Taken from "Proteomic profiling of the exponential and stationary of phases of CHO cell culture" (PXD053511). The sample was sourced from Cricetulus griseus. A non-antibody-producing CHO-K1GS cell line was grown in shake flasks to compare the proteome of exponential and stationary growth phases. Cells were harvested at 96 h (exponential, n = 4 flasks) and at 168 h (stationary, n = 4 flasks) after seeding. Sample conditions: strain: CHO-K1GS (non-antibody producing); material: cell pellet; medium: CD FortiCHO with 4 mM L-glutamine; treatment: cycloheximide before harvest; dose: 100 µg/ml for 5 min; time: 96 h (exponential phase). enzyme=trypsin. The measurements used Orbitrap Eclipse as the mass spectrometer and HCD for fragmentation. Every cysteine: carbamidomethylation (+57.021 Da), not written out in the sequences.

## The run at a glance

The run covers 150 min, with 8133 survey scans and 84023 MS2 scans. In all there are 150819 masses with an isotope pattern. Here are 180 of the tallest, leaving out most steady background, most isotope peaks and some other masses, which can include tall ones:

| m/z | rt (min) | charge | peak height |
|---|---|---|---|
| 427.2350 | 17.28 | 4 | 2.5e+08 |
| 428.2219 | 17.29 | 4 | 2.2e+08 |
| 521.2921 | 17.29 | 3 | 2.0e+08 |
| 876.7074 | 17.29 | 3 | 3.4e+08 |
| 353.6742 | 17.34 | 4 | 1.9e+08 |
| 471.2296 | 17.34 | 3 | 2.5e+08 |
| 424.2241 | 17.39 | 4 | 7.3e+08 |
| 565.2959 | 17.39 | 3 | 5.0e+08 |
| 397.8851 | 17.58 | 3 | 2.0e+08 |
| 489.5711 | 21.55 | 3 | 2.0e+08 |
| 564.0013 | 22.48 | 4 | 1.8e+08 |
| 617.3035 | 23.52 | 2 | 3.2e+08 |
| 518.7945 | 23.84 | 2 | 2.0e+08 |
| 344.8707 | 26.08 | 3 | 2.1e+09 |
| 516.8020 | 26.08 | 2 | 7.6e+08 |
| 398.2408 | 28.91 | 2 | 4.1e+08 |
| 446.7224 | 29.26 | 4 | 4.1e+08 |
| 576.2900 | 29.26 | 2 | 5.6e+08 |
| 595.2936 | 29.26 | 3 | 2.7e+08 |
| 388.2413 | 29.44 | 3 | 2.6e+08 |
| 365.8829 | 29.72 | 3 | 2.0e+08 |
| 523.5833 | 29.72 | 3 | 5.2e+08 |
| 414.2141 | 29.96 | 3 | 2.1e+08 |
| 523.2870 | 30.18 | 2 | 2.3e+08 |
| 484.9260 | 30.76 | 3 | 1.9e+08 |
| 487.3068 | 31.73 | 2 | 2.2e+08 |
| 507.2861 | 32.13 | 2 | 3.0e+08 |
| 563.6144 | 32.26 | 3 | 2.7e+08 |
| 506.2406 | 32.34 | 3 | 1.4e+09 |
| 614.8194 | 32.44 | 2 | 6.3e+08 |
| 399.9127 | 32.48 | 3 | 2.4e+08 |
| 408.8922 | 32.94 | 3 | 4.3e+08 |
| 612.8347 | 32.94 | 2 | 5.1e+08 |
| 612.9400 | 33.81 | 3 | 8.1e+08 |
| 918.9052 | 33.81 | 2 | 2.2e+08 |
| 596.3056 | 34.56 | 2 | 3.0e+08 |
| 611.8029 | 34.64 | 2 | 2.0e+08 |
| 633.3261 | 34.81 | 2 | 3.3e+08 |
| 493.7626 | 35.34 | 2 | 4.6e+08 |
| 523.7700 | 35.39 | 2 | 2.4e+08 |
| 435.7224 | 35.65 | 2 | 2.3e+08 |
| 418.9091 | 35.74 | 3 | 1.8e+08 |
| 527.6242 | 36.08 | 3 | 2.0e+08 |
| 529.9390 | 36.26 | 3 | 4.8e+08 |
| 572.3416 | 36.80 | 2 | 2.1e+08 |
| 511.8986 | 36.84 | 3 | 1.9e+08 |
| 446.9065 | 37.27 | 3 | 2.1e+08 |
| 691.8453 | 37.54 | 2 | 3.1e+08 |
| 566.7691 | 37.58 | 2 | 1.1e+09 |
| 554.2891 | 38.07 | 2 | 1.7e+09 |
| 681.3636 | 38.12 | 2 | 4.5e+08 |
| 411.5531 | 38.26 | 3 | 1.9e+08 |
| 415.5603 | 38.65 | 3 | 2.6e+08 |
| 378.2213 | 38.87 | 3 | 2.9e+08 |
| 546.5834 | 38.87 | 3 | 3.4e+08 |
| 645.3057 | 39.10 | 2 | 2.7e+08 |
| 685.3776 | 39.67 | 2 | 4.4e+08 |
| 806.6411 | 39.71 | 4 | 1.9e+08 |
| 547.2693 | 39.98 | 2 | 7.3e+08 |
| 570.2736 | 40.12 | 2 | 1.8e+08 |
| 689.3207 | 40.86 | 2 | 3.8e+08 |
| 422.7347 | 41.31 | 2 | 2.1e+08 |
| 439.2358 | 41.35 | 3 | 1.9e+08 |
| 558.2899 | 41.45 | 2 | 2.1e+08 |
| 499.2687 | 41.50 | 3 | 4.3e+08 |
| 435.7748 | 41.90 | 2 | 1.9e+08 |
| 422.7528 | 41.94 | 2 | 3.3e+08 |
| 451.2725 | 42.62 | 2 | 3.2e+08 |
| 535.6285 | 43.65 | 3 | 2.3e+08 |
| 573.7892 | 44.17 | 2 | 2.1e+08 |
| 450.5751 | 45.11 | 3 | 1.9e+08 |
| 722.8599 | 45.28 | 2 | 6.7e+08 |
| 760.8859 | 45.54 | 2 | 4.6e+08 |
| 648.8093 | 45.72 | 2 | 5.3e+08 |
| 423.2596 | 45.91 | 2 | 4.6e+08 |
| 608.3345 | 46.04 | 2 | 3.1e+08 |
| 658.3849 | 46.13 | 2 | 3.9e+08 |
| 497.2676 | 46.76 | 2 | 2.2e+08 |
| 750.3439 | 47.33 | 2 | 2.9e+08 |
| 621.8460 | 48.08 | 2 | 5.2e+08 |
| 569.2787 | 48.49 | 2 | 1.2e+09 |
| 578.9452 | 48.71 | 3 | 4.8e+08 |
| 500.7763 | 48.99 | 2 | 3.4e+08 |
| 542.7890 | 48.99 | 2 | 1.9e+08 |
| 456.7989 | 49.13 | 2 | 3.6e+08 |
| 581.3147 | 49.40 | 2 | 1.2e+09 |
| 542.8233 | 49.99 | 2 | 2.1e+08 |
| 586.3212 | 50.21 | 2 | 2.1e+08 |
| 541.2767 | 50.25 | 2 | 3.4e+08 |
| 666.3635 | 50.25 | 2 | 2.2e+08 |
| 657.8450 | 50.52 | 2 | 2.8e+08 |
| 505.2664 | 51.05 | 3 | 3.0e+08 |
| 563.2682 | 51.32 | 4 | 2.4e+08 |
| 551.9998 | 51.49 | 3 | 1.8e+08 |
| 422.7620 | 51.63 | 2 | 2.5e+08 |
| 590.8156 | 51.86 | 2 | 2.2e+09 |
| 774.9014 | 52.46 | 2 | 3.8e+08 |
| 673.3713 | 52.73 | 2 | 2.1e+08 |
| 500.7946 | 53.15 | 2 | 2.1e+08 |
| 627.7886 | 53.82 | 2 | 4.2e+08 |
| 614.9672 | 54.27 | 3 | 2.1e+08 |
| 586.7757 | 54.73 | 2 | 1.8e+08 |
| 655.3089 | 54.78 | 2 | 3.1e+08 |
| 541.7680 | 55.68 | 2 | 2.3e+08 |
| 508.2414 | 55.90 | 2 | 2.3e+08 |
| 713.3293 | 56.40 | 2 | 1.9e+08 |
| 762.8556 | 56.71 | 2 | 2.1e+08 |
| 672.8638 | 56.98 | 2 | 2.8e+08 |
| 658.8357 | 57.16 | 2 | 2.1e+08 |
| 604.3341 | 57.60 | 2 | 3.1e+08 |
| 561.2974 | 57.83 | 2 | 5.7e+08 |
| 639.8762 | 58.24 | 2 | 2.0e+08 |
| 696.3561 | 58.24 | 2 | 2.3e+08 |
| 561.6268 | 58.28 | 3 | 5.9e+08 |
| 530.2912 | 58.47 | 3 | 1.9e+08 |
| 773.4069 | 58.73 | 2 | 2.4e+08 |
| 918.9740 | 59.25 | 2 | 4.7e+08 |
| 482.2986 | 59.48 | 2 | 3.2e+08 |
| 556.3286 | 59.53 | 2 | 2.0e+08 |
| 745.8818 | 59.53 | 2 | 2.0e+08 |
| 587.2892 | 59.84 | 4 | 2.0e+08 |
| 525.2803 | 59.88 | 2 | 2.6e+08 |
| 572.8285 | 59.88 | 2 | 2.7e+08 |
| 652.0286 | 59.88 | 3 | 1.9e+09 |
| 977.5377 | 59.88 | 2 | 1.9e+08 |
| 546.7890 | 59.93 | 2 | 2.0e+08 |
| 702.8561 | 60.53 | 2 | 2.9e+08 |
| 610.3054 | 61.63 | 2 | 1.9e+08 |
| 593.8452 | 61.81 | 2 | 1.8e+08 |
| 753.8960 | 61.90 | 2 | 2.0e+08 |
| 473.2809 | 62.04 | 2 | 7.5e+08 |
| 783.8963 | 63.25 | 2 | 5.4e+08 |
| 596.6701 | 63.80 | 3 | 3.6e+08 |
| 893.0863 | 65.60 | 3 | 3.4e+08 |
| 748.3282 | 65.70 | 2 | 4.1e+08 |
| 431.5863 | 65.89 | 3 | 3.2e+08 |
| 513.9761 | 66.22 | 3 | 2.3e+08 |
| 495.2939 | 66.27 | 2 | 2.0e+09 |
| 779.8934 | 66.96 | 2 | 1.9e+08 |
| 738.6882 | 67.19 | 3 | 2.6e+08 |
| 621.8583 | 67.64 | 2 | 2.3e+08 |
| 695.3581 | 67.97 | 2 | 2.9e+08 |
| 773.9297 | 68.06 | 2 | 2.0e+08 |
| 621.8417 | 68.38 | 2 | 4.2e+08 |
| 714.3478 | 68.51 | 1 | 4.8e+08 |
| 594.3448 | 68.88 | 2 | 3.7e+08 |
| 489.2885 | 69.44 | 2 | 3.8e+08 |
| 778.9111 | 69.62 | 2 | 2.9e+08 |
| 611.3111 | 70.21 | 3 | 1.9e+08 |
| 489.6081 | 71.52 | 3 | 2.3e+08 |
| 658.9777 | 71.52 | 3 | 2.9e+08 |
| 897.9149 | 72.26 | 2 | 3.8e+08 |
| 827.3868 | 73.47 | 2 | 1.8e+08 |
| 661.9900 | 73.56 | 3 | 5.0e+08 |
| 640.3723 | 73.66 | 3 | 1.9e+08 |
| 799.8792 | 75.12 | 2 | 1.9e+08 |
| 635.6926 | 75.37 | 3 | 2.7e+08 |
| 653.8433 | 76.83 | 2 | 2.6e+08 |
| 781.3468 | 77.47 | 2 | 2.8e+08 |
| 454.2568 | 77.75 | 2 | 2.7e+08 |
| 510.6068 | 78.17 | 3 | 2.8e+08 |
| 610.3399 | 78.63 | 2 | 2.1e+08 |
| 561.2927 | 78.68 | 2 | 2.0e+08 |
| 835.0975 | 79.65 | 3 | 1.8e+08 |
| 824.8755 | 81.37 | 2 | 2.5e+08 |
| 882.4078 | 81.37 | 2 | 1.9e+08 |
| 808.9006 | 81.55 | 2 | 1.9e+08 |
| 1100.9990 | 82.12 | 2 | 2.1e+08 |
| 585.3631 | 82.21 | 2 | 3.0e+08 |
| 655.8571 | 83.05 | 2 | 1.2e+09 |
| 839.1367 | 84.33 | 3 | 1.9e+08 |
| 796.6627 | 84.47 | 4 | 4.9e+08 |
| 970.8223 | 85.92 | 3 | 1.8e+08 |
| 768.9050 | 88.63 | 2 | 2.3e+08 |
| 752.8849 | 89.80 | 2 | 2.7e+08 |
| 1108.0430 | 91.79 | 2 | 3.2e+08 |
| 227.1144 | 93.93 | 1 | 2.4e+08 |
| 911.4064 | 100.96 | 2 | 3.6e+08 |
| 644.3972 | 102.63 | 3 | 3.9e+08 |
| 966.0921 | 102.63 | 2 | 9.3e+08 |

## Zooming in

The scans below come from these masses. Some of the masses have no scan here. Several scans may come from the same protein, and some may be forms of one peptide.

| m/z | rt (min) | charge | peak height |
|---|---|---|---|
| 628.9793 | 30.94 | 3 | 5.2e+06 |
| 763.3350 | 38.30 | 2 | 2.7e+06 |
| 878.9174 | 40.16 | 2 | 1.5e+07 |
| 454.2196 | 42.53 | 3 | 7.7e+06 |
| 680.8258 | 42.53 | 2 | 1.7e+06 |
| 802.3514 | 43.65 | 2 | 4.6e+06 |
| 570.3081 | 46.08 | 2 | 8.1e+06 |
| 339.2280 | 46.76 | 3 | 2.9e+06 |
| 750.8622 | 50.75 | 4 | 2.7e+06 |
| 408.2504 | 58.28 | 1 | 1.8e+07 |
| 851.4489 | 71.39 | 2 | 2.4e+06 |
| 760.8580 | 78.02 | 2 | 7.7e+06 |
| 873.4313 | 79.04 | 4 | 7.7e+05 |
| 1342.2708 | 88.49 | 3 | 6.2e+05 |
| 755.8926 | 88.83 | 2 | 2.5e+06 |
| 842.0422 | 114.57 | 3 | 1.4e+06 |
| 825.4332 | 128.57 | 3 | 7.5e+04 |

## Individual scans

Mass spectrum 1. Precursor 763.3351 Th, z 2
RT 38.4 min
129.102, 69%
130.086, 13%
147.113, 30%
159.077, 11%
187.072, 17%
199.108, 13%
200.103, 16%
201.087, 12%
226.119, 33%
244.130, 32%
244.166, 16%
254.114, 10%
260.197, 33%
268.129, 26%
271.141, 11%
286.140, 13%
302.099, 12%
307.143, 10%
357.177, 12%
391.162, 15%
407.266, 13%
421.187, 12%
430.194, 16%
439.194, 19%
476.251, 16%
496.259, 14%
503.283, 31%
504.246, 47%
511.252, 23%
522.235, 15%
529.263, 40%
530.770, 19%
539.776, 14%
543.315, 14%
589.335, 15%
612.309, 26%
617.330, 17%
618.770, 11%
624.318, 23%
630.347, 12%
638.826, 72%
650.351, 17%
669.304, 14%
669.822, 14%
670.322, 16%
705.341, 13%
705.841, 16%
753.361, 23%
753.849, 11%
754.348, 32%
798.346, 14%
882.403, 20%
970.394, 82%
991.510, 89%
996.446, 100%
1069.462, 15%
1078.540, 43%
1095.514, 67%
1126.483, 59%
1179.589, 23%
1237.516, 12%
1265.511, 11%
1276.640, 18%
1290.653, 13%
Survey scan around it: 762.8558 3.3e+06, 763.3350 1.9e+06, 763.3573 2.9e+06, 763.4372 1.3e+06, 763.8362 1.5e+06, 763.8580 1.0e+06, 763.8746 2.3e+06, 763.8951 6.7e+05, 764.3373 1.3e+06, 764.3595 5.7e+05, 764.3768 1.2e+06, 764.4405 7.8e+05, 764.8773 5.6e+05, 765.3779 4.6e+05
Proposed peptides:
#1 EAAQGVGDEFTNCK (very strong, 99%)
From: Sorting nexin-8 (Snx8, A0A8C2QEV8)
Peak assignments:
y8	970.394
y1-H2O	129.102
y10	1126.483
a3	244.130
y1	147.113
b5-H2O	439.194
y4	522.235
y9	1069.462
y5	669.304
y6	798.346
y1-NH3	130.086
y11-NH3	1237.516
y3	421.187
b2	201.087
y11-H2O^2+	618.770
internal AAQ	271.141
b3-H2O	254.114
y2	307.143
Probable second peptide in the scan: DADKVNEEGCFIK (2+, m/z 762.86): b2 187.072, y2 260.197, b3 302.099, y3 407.266, b4 430.194, b5 529.263, y5 624.318, y6 753.361, y7 882.403, y8 996.446, y9 1095.514, b11 1265.511

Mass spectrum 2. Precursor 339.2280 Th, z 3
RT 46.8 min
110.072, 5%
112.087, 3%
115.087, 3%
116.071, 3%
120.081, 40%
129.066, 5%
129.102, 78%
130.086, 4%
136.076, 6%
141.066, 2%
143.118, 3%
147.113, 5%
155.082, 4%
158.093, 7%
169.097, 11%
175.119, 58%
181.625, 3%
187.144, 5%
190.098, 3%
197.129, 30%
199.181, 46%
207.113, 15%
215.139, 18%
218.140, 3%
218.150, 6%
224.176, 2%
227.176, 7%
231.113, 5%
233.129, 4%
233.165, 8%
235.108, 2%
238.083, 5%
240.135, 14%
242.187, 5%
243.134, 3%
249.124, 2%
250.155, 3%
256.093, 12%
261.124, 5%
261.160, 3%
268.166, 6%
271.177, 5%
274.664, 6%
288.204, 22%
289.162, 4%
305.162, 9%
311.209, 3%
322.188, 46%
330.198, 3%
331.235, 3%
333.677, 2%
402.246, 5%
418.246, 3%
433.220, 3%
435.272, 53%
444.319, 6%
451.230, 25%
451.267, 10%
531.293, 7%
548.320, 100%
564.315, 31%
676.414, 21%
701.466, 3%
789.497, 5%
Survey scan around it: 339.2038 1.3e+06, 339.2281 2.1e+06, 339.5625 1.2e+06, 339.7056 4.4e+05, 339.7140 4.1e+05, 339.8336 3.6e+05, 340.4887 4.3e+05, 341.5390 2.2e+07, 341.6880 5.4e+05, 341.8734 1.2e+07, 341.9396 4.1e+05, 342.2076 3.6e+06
Proposed peptides:
#1 LIIKPYLR (very strong, 99%)
From: DnaJ homolog subfamily C member 11 (Dnajc11, A0A9J7FBL4)
Peak assignments:
y4	548.320
y1	175.119
a2	199.181
y2	288.204
y5	676.414
y3	451.267
y1-NH3	158.093
b2	227.176
y4-NH3	531.293
y4^2+	274.664
immonium Y	136.076
y2-NH3	271.177
y6	789.497
y5-NH3^2+	330.198
immonium R-NH3	112.087

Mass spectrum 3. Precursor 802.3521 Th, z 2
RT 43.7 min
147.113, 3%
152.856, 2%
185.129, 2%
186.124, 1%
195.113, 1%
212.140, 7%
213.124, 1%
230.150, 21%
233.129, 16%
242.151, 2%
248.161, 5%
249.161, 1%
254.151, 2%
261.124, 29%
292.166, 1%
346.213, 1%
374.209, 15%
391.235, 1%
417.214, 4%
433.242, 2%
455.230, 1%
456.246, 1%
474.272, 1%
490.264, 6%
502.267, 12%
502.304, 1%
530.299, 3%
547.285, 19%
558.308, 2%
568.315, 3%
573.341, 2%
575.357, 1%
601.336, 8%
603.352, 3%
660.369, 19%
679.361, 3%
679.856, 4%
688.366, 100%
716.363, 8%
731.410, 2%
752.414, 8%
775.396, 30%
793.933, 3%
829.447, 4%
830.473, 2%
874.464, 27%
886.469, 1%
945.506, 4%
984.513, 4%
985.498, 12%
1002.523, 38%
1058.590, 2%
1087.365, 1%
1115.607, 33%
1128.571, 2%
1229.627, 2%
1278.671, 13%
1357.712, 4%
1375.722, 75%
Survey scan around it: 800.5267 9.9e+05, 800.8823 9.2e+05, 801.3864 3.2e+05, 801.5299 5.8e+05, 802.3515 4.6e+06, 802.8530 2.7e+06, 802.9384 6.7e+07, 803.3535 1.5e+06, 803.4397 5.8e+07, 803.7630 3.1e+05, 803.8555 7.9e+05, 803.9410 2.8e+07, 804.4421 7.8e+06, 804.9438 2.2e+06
Proposed peptides:
#1 [+42.0106]-SDQDHSMDEVTAVK (weak, 55%)
#2 SDQDHSMDEVTAVK[+42.0106] (very weak, 5%)
From: Trans-acting transcription factor 1 (Sp1, A0A8C2M1R8), if the peptide is right
Peak assignments (best match):
y1	147.113
b9	1087.365
Probable second peptide in the scan: TKPYIQVDIGGGQTK (2+, m/z 802.94): b2 230.150, y2 248.161, y4 433.242, b4 490.264, y6 547.285, b5 603.352, y7 660.369, b6 731.410, y8 775.396, b7 830.473, y9 874.464, b8 945.506, y10 1002.523, b9 1058.590, b10 1115.607, y12 1278.671, b13 1357.712, y13 1375.722

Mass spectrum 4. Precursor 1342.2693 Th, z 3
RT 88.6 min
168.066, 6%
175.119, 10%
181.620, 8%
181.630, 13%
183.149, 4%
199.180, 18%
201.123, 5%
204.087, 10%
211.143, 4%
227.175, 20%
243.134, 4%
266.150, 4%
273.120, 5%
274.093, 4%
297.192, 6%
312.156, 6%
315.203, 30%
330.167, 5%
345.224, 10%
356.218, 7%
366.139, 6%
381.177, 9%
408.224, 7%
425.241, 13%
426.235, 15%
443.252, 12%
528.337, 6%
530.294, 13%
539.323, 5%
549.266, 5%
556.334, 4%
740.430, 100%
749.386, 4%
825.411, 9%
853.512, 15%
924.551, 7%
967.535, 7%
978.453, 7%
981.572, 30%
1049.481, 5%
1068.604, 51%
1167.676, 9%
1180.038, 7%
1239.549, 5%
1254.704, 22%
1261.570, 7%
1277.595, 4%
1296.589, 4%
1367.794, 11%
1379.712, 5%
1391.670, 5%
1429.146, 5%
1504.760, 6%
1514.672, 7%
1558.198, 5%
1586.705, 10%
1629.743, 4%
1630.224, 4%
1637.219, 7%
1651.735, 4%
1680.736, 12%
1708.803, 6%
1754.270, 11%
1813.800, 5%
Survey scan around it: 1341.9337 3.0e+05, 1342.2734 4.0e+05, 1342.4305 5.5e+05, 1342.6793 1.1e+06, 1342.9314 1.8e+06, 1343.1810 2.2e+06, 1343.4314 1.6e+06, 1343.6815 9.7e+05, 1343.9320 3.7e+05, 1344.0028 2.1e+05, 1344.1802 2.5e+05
Proposed peptides:
#1 LSGQMFSTGSGN[+0.9840]TYAYGVMDSGYRQDLSPEEAYDLGR via the M+1 peak (moderate, 80%)
#2 LSGQMFSTGSGNTYAYGVMDSGYRQ[+0.9840]DLSPEEAYDLGR via the M+1 peak (very weak, 10%)
From: Proteasome subunit beta (Psmb8, A0A3L7ILB3)
Peak assignments (best match):
y31^2+	1680.736
y32^2+	1754.270
y3	345.224
y29^2+	1586.705
y1	175.119
y17^2+	978.453
y27^2+	1514.672
y30^2+	1637.219
y5^2+	312.156
y9	1049.481
y28^2+	1558.198
b2	201.123
y23^2+	1296.589

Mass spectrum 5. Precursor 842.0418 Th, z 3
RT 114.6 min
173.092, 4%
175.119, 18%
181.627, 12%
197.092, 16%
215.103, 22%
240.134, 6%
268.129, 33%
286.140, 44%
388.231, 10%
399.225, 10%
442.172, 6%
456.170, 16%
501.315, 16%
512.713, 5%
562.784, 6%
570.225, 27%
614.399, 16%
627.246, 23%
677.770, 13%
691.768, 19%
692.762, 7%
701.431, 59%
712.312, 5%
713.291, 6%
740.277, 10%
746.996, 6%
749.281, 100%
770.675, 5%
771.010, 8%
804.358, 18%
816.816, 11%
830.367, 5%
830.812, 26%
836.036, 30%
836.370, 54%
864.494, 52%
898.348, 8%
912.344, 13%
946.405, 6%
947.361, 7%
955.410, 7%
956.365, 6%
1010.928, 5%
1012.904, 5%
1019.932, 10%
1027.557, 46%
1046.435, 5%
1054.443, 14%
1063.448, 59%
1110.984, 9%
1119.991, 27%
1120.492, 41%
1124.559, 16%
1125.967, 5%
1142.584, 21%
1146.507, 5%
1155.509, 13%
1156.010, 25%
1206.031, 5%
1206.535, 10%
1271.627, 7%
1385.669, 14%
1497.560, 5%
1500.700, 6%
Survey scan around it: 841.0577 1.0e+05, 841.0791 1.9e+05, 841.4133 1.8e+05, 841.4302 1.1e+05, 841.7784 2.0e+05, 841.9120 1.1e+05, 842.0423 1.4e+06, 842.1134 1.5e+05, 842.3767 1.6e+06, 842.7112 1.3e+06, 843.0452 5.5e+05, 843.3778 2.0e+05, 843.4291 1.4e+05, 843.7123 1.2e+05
Proposed peptides:
#1 ATALS[+79.9663]EEELDNEDYYSLLNVR (strong, 85%)
From: DnaJ homolog subfamily C member 11 (Dnajc11, A0A9J7FBL4)
Peak assignments:
y6	701.431
precursor-NH3^3+	836.370
y7	864.494
y8	1027.557
precursor-H2O^3+	836.036
y9	1142.584
y1	175.119
y4	501.315
y5	614.399
y11	1385.669
b11-H3PO4	1155.509
y3	388.231
y10	1271.627
y12	1500.700
b13	1497.560
b2	173.092

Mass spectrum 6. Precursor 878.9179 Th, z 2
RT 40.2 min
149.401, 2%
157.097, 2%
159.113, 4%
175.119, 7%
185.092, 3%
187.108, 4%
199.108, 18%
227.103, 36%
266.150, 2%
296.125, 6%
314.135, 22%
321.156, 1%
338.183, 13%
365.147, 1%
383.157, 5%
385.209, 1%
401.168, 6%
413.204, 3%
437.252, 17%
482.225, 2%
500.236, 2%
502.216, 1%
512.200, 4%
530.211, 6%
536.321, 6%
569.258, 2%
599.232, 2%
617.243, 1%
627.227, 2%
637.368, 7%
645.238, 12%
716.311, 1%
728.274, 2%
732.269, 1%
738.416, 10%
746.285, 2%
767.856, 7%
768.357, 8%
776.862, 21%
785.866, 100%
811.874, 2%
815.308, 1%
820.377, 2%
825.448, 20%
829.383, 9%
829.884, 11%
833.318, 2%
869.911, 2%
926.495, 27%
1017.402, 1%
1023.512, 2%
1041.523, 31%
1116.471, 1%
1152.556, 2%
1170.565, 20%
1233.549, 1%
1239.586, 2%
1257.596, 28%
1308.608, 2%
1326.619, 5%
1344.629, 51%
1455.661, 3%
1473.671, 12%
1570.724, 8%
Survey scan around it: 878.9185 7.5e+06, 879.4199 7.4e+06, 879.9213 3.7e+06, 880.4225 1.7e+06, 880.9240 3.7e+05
Proposed peptides:
#1 VSPESSEDTSTTVVYR (very strong, 99%)
From: glutaminase (A0A8C2M5D0)
Peak assignments:
y14^2+	785.866
y12	1344.629
internal PE	227.103
y9	1041.523
y11	1257.596
y8	926.495
internal SPE	314.135
y14-H2O^2+	776.862
y7	825.448
y10	1170.565
internal PE-CO	199.108
y3	437.252
y2	338.183
y13	1473.671
internal PESSED	645.238
y15^2+ 13C	829.884
y6	738.416
y15^2+	829.383
y14	1570.724
y5	637.368
y1	175.119
internal SPE-H2O	296.125
internal PESSE	530.211
y4	536.321
internal SPES	401.168
y12-H2O	1326.619
a2	159.113
b2	187.108
y13-H2O	1455.661
b4	413.204
internal SP	185.092
y15-H2O^2+	820.377
b3-H2O	266.150
y11-H2O	1239.586
y10-H2O	1152.556
b5-H2O	482.225
internal SP-CO	157.097
b5	500.236
b6-H2O	569.258
precursor-H2O^2+	869.911
y9-H2O	1023.512
y2-NH3	321.156
b7	716.311
a4	385.209

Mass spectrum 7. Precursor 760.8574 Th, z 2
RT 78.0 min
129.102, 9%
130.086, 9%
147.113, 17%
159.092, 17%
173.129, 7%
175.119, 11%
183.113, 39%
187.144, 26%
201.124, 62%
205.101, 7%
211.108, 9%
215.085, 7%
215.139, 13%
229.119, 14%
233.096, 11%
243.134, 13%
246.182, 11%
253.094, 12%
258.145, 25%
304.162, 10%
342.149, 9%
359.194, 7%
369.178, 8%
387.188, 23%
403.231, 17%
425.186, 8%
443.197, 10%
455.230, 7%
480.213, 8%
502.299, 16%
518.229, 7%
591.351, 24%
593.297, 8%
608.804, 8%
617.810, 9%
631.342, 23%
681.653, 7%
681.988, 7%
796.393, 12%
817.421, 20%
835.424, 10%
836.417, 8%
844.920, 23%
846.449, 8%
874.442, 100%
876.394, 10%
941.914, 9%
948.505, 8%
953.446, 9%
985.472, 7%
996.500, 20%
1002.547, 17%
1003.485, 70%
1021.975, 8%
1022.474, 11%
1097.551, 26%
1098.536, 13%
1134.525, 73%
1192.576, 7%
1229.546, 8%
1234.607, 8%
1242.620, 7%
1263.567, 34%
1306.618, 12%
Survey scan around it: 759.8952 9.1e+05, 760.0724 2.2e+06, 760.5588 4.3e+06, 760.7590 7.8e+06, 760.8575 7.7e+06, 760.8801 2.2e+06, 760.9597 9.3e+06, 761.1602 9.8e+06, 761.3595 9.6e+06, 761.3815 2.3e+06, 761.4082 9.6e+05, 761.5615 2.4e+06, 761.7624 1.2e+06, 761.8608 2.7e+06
Proposed peptides:
#1 SGLEMEGWEVVER (very strong, 99%)
From: DnaJ homolog subfamily C member 11 (Dnajc11, A0A9J7FBL4)
Peak assignments:
y7	874.442
y9	1134.525
y8	1003.485
internal EV-CO	201.124
y10	1263.567
b3	258.145
b4	387.188
y5	631.342
y6	817.421
y3	403.231
immonium W	159.092
y4	502.299
internal EV	229.119
internal LE	243.134
y1	175.119
y2	304.162
internal EV-H2O	211.108
b4-H2O	369.178
y8-H2O	985.472
a4	359.194
b5	518.229
Probable second peptide in the scan: TLNDELEIIEGM[+15.9949]K (2+, m/z 760.88): y1 147.113, b2 215.139, y4 480.213, y5 593.297, y7 835.424, y8 948.505, y10 1192.576, y11 1306.618

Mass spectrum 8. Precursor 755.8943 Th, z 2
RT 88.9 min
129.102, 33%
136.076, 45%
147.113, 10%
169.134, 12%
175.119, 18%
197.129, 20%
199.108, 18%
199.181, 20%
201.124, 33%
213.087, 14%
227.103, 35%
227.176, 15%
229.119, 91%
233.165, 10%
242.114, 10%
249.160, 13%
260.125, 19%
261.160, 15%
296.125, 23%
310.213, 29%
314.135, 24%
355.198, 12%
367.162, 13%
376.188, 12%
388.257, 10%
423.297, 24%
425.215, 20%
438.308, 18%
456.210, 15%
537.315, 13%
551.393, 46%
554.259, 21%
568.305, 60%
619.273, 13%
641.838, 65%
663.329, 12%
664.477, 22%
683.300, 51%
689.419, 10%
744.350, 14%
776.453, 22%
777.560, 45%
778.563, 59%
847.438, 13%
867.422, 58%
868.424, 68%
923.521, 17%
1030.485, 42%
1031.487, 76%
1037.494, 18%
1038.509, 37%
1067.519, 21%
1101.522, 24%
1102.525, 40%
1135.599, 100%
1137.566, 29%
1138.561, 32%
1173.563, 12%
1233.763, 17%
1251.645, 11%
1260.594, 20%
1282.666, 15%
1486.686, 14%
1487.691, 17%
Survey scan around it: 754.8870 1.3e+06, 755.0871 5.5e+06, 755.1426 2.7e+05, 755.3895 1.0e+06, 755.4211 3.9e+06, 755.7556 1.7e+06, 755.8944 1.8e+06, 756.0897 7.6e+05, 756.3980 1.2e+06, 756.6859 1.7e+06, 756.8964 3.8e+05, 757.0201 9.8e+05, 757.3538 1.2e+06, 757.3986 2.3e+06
Proposed peptides:
#1 VEFPDFSSTILQK (very strong, 99%)
From: Zinc finger and BTB domain-containing protein 43 (A0A8C2LD63)
Peak assignments:
y10	1135.599
b2	229.119
y11^2+	641.838
y10^2+	568.305
a2	201.124
y1-H2O	129.102
y7	776.453
y8	923.521
y11	1282.666
b3	376.188
y3	388.257
y6	689.419
y1	147.113
Probable second peptide in the scan: IIKPVLIPESAAYIAEEYSR (3+, m/z 754.75): y1 175.119, b2 227.176, y3 425.215, b5 551.393, y4 554.259, b6 664.477, y5 683.300, b7 777.560, y7 867.422, y8 1030.485, y9 1101.522

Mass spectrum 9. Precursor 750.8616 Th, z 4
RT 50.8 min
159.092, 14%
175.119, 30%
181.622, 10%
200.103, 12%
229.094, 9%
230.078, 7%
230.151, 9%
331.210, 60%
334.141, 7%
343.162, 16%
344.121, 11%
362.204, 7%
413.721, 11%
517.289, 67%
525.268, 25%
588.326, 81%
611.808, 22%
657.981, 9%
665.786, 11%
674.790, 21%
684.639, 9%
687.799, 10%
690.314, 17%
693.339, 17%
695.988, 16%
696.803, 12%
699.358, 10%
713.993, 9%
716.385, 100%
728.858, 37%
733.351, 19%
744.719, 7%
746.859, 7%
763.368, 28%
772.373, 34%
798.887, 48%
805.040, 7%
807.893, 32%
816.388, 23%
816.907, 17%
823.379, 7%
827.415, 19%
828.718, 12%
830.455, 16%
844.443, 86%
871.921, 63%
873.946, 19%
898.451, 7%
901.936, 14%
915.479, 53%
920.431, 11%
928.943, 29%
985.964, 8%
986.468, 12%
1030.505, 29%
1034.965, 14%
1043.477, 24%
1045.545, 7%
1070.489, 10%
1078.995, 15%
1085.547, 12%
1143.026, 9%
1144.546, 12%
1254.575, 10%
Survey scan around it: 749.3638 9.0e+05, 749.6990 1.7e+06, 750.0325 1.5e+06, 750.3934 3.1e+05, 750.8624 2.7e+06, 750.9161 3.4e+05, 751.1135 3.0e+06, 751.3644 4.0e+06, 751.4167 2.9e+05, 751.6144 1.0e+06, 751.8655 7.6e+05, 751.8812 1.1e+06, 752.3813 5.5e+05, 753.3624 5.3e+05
Proposed peptides:
#1 ASTTKPDDLGVHYASAQNNDAQQAWGVR (very strong, 99%)
From: Band 4.1-like protein 5 (Epb41l5, A0A9J7G1L8)
Peak assignments:
y6	716.385
y7	844.443
y5	588.326
y4	517.289
b17^2+	871.921
y3	331.210
y8	915.479
b16-H2O^2+	798.887
b14^2+	728.858
b15^2+	772.373
b16^2+	807.893
y1	175.119
b18^2+	928.943
y9	1030.505
b15-H2O^2+	763.368
b20^2+	1043.477
b12^2+	611.808
y7-NH3	827.415
b13^2+	693.339
b20^3+	695.988
b4-H2O	343.162
b21^2+	1078.995
immonium W	159.092
b20-NH3^2+	1034.965
b11	1085.547
b24^3+	828.718
y10	1144.546
internal AQ	200.103
b19^2+ 13C	986.468
internal NND	344.121
b18-NH3^2+	920.431
y6-NH3	699.358
b21-NH3^2+	1070.489
b22^2+	1143.026
internal TK	230.151
internal NN	229.094
b19^2+	985.964
b23^3+	805.040
y8-NH3	898.451
internal ND	230.078

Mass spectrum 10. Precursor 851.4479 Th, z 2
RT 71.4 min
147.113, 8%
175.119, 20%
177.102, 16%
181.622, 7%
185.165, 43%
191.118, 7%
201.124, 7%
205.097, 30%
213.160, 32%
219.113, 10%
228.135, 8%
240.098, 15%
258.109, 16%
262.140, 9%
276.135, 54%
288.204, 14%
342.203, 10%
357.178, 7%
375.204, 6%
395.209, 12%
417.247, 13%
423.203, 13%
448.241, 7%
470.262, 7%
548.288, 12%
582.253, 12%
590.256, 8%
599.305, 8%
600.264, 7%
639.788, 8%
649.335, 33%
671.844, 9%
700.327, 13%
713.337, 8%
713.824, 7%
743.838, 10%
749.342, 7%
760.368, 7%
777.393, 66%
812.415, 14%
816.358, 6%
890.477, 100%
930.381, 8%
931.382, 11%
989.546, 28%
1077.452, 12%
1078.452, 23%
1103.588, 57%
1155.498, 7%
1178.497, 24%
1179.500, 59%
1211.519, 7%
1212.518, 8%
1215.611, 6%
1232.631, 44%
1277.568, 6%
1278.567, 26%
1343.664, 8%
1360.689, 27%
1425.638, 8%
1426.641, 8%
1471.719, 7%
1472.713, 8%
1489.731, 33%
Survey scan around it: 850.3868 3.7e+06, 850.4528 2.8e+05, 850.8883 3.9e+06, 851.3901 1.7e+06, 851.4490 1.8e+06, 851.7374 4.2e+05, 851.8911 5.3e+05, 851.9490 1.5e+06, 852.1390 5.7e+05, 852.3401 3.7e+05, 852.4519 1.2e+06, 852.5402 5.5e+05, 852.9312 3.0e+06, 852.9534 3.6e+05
Proposed peptides:
#1 IVEQENVIQTMELR (very strong, 99%)
From: Sorting nexin-8 (Snx8, A0A8C2QEV8)
Peak assignments:
y7	890.477
y6	777.393
y9	1103.588
y10	1232.631
a2	185.165
y12	1489.731
y5	649.335
b2	213.160
y8	989.546
y11	1360.689
y1	175.119
internal EQ	258.109
internal EQ-H2O	240.098
b7	812.415
y2	288.204
y3	417.247
y4	548.288
b3	342.203
y11-H2O^2+	671.844
y11-NH3	1343.664
b5	599.305
y12-NH3	1472.713
y6-NH3	760.368
y12-H2O	1471.719
internal VEQ	357.178
b4	470.262
y10-NH3	1215.611
Probable second peptide in the scan: GFAFVTFDDHDSVDK (2+, m/z 850.39): y1 147.113, b2 205.097, y2 262.140, b3 276.135, b4 423.203, y4 448.241, y6 700.327, y8 930.381, y9 1077.452, y10 1178.497, y11 1277.568

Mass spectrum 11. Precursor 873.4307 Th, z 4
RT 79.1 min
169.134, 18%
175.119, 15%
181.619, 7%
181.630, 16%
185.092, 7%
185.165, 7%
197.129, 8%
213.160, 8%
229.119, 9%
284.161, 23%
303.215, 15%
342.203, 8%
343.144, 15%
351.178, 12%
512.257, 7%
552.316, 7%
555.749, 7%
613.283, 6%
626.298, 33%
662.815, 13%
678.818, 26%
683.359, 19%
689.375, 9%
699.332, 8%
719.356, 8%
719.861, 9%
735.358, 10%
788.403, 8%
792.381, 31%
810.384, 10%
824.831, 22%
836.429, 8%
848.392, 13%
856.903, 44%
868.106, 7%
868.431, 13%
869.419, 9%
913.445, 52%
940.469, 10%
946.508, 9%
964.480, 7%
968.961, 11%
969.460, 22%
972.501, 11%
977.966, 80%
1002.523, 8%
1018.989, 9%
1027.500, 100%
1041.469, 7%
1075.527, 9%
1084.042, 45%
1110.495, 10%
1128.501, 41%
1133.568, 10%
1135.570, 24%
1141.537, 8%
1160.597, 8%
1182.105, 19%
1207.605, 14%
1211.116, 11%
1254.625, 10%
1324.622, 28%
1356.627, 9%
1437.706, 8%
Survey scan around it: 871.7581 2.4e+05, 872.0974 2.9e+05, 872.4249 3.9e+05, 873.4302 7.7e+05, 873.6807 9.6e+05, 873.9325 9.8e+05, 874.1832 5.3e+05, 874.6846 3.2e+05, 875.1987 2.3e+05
Proposed peptides:
#1 SPVPMNPSSSSGPVLVEIENLSQNSAADQHDRK (very strong, 98%)
From: Band 4.1-like protein 5 (Epb41l5, A0A9J7G1L8)
Peak assignments:
y9	1027.500
y17^2+	977.966
y16^2+	913.445
y19^2+	1084.042
y15^2+	856.903
b12	1128.501
b6	626.298
y14^2+	792.381
b14	1324.622
y12^2+	678.818
b3	284.161
y17-NH3^2+	969.460
y21^2+	1182.105
y5	683.359
internal PV-CO	169.134
internal PMN	343.144
y2	303.215
y15-NH3^2+	848.392
y17-H2O^2+	968.961
b12-H2O	1110.495
y13^2+	735.358
y8	940.469
b8	810.384
y20^2+	1133.568
y12	1356.627
y18-NH3^2+	1018.989
y19-NH3^2+	1075.527
internal VE	229.119
y7	869.419
internal PV	197.129
y21^3+	788.403
internal LVE	342.203
y10	1141.537
b15	1437.706
internal VL	213.160
y23^3+	836.429
b2	185.092
b5	512.257
internal VL-CO	185.165

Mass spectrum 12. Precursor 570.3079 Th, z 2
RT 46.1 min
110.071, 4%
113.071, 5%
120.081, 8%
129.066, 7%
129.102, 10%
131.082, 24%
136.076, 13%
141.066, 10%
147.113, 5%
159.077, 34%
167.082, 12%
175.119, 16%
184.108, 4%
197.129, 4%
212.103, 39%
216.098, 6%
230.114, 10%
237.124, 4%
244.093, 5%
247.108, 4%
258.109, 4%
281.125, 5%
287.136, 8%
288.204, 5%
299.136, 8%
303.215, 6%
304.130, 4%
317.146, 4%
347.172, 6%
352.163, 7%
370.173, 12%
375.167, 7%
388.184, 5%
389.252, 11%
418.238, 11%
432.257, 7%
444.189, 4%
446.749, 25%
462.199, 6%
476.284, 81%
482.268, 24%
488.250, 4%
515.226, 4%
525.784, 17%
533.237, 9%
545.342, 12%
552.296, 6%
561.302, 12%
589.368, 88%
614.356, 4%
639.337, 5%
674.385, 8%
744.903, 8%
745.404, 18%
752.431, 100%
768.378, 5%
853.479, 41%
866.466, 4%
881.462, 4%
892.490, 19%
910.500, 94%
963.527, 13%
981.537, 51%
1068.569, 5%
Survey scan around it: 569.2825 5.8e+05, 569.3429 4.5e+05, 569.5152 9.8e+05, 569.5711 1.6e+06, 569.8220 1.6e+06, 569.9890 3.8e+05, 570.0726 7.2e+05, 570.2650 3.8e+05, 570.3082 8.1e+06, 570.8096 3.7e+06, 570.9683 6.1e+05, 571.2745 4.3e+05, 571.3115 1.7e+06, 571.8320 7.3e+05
Proposed peptides:
#1 ASAGTYISTLR (very strong, 99%)
From: Proteasome subunit beta (Psmb8, A0A3L7ILB3)
Peak assignments:
y6	752.431
y8	910.500
y5	589.368
y4	476.284
y9	981.537
y7	853.479
b3-H2O	212.103
b2	159.077
y8-H2O^2+	446.749
a2	131.082
y9-H2O^2+	482.268
y8-H2O	892.490
y10-H2O^2+	525.784
y1	175.119
y9-H2O	963.527
immonium Y	136.076
precursor-H2O^2+	561.302
b5-H2O	370.173
y7-H2O^2+	418.238
y3	389.252
b2-H2O	141.066
b3	230.114
b6-H2O	533.237
b4	287.136
internal AG	129.066
internal SAG	216.098
y10	1068.569
b5	388.184
y2	288.204
internal SAGT	317.146

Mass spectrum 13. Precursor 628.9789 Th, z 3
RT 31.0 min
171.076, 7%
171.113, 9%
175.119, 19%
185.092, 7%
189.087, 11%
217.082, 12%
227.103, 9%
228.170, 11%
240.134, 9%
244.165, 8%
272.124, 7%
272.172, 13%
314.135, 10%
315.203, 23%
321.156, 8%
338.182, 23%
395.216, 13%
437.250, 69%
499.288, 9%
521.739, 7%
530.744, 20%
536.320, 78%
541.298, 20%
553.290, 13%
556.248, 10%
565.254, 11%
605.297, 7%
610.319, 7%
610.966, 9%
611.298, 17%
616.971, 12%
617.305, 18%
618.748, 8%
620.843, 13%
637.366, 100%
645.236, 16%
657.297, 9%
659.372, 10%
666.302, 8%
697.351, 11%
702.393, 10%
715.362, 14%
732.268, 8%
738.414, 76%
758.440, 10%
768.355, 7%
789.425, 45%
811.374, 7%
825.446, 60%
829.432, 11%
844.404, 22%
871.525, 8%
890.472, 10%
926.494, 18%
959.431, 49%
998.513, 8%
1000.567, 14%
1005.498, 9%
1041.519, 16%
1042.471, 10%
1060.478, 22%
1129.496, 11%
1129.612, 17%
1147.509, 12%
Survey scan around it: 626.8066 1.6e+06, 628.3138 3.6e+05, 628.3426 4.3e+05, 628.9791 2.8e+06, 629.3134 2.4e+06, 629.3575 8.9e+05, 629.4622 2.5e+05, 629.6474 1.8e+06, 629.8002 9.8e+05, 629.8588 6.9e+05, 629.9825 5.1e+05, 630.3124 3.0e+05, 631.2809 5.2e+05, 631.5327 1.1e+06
Compared with scan 6, this peptide measures about 128.09 Da heavier. The peaks in common include that scan's y2, y3, y4, y5, y6, y7, y8 and y9. Moved by the same mass: that scan's b2 to 315.203 (b3 here), b4 to 541.298 (b5 here), b7 to 844.404 (b8 here).
Proposed peptides:
#1 KVSPESSEDTSTTVVYR (very strong, 99%)
From: glutaminase (A0A8C2M5D0)
Peak assignments:
y5	637.366
y4	536.320
y6	738.414
y3	437.250
y7	825.446
b9	959.431
b3	315.203
y2	338.182
b10	1060.478
b8	844.404
b5	541.298
b10^2+	530.744
y1	175.119
y8	926.494
b6-NH3	611.298
y9	1041.519
internal PESSED	645.236
b7	715.362
internal ES	217.082
b11	1147.509
b2	228.170
internal TS	189.087
b11-H2O^2+	565.254
b11-H2O	1129.496
b7-H2O	697.351
b10-H2O	1042.471
internal SPE	314.135
internal PE	227.103
b13-H2O^2+	666.302
y2-NH3	321.156
internal TS-H2O	171.076
internal SP	185.092
b6-H2O	610.319
b10-H2O^2+	521.739

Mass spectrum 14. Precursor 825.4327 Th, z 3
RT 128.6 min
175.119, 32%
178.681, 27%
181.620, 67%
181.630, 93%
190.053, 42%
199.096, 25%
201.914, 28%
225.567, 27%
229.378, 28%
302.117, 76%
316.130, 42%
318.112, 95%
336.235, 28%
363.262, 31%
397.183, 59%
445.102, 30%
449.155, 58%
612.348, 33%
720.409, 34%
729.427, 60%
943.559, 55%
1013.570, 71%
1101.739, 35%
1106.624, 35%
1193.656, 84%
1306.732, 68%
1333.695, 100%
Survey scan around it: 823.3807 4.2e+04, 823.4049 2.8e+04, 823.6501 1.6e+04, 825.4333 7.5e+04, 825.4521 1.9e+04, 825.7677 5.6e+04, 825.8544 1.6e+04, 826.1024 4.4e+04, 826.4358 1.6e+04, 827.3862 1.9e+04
Proposed peptides:
#1 [+42.0106]-M[+15.9949]QMPQGNPLLLSYTLQELLAR (moderate, 70%)
#2 [+42.0106]-MQM[+15.9949]PQGNPLLLSYTLQELLAR (very weak, 20%)
From: Sorting nexin-8 (Snx8, A0A8C2QEV8)
Peak assignments (best match):
b2	318.112
y10	1193.656
y18^2+	1013.570
y11	1306.732
y6	729.427
internal PQGN	397.183
b3	449.155
y8	943.559
b1	190.053
y9	1106.624
y1	175.119

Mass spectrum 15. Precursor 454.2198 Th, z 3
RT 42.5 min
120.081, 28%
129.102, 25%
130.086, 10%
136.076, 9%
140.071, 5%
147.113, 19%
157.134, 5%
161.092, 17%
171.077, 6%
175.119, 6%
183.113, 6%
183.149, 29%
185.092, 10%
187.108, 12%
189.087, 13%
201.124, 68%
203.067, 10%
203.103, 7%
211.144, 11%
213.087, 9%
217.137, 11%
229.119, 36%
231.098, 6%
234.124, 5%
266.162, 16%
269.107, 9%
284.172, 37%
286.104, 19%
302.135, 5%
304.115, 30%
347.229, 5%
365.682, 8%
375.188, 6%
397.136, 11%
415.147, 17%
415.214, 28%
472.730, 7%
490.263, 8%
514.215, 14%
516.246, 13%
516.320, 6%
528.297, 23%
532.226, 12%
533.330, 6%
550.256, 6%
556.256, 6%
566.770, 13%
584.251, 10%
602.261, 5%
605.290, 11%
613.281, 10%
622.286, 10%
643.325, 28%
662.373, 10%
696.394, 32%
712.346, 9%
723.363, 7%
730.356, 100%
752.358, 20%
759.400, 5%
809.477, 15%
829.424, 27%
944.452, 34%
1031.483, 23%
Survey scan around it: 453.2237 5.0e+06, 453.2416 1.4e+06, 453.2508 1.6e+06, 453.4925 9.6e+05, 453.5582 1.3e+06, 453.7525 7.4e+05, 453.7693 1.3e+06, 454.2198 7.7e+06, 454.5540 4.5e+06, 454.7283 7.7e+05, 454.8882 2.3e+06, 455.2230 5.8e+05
Proposed peptides:
#1 VETSDVSDLMHK (very strong, 99%)
From: Proteasome subunit beta (Psmb8, A0A3L7ILB3)
Peak assignments:
y6	730.356
a2	201.124
y2	284.172
b2	229.119
y8	944.452
internal TSD	304.115
y3	415.214
y5	643.325
y7	829.424
y1-H2O	129.102
y4	528.297
y9	1031.483
y1	147.113
internal TSD-H2O	286.104
internal TS-CO	161.092
y2-H2O	266.162
b5-H2O	514.215
y9^2+	516.246
y10^2+	566.770
internal TS	189.087
b5	532.226
internal VS	187.108
b6-H2O	613.281
y1-NH3	130.086
y11-H2O^2+	622.286
internal SD	203.067
internal ET-H2O	213.087
y6-H2O	712.346
internal MH	269.107
y6^2+	365.682
internal ET-CO	203.103
y8^2+	472.730
internal TS-H2O	171.077
internal ET	231.098
internal SDV	302.135

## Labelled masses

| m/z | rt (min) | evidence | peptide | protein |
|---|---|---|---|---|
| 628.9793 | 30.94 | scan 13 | KVSPESSEDTSTTVVYR | glutaminase (A0A8C2M5D0) |
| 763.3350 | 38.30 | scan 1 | EAAQGVGDEFTNCK | Snx8 |
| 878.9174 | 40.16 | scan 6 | VSPESSEDTSTTVVYR | glutaminase (A0A8C2M5D0) |
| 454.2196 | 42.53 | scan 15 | VETSDVSDLMHK | Psmb8 |
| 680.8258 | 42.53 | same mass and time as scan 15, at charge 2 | VETSDVSDLMHK | Psmb8 |
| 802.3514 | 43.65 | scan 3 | [+42.0106]-SDQDHSMDEVTAVK (uncertain) | Sp1, if the peptide is right |
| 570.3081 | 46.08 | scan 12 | ASAGTYISTLR | Psmb8 |
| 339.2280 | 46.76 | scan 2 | LIIKPYLR | Dnajc11 |
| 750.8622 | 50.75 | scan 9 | ASTTKPDDLGVHYASAQNNDAQQAWGVR | Epb41l5 |
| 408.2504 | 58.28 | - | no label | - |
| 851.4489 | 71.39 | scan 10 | IVEQENVIQTMELR | Snx8 |
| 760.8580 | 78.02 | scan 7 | SGLEMEGWEVVER | Dnajc11 |
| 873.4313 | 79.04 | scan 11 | SPVPMNPSSSSGPVLVEIENLSQNSAADQHDRK | Epb41l5 |
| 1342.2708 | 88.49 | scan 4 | LSGQMFSTGSGN[+0.9840]TYAYGVMDSGYRQDLSPEEAYDLGR via the M+1 peak (uncertain) | Psmb8 |
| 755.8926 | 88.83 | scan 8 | VEFPDFSSTILQK | Zinc finger and BTB domain-containing protein 43 (A0A8C2LD63) |
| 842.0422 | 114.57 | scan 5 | ATALS[+79.9663]EEELDNEDYYSLLNVR | Dnajc11 |
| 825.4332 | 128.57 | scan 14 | [+42.0106]-M[+15.9949]QMPQGNPLLLSYTLQELLAR (site uncertain) | Snx8 |

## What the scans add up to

- Scans 1, 10 and 14: 3 peptides of Sorting nexin-8 (Snx8, A0A8C2QEV8). These scans cover residues 49-69, 183-196 and 370-383 of its 459 residues.
- Scans 2, 5 and 7: 3 peptides of DnaJ homolog subfamily C member 11 (Dnajc11, A0A9J7FBL4). These scans cover residues 2-22, 84-96 and 406-413 of its 559 residues.
- Scans 4, 12 and 15: 3 peptides of Proteasome subunit beta (Psmb8, A0A3L7ILB3). These scans cover residues 92-102, 193-229 and 259-270 of its 275 residues.
- Scans 6 and 13: 2 peptides of glutaminase (A0A8C2M5D0). These scans cover residues 564-580 of its 588 residues.
- Scans 9 and 11: 2 peptides of Band 4.1-like protein 5 (Epb41l5, A0A9J7G1L8). These scans cover residues 384-444 of its 730 residues.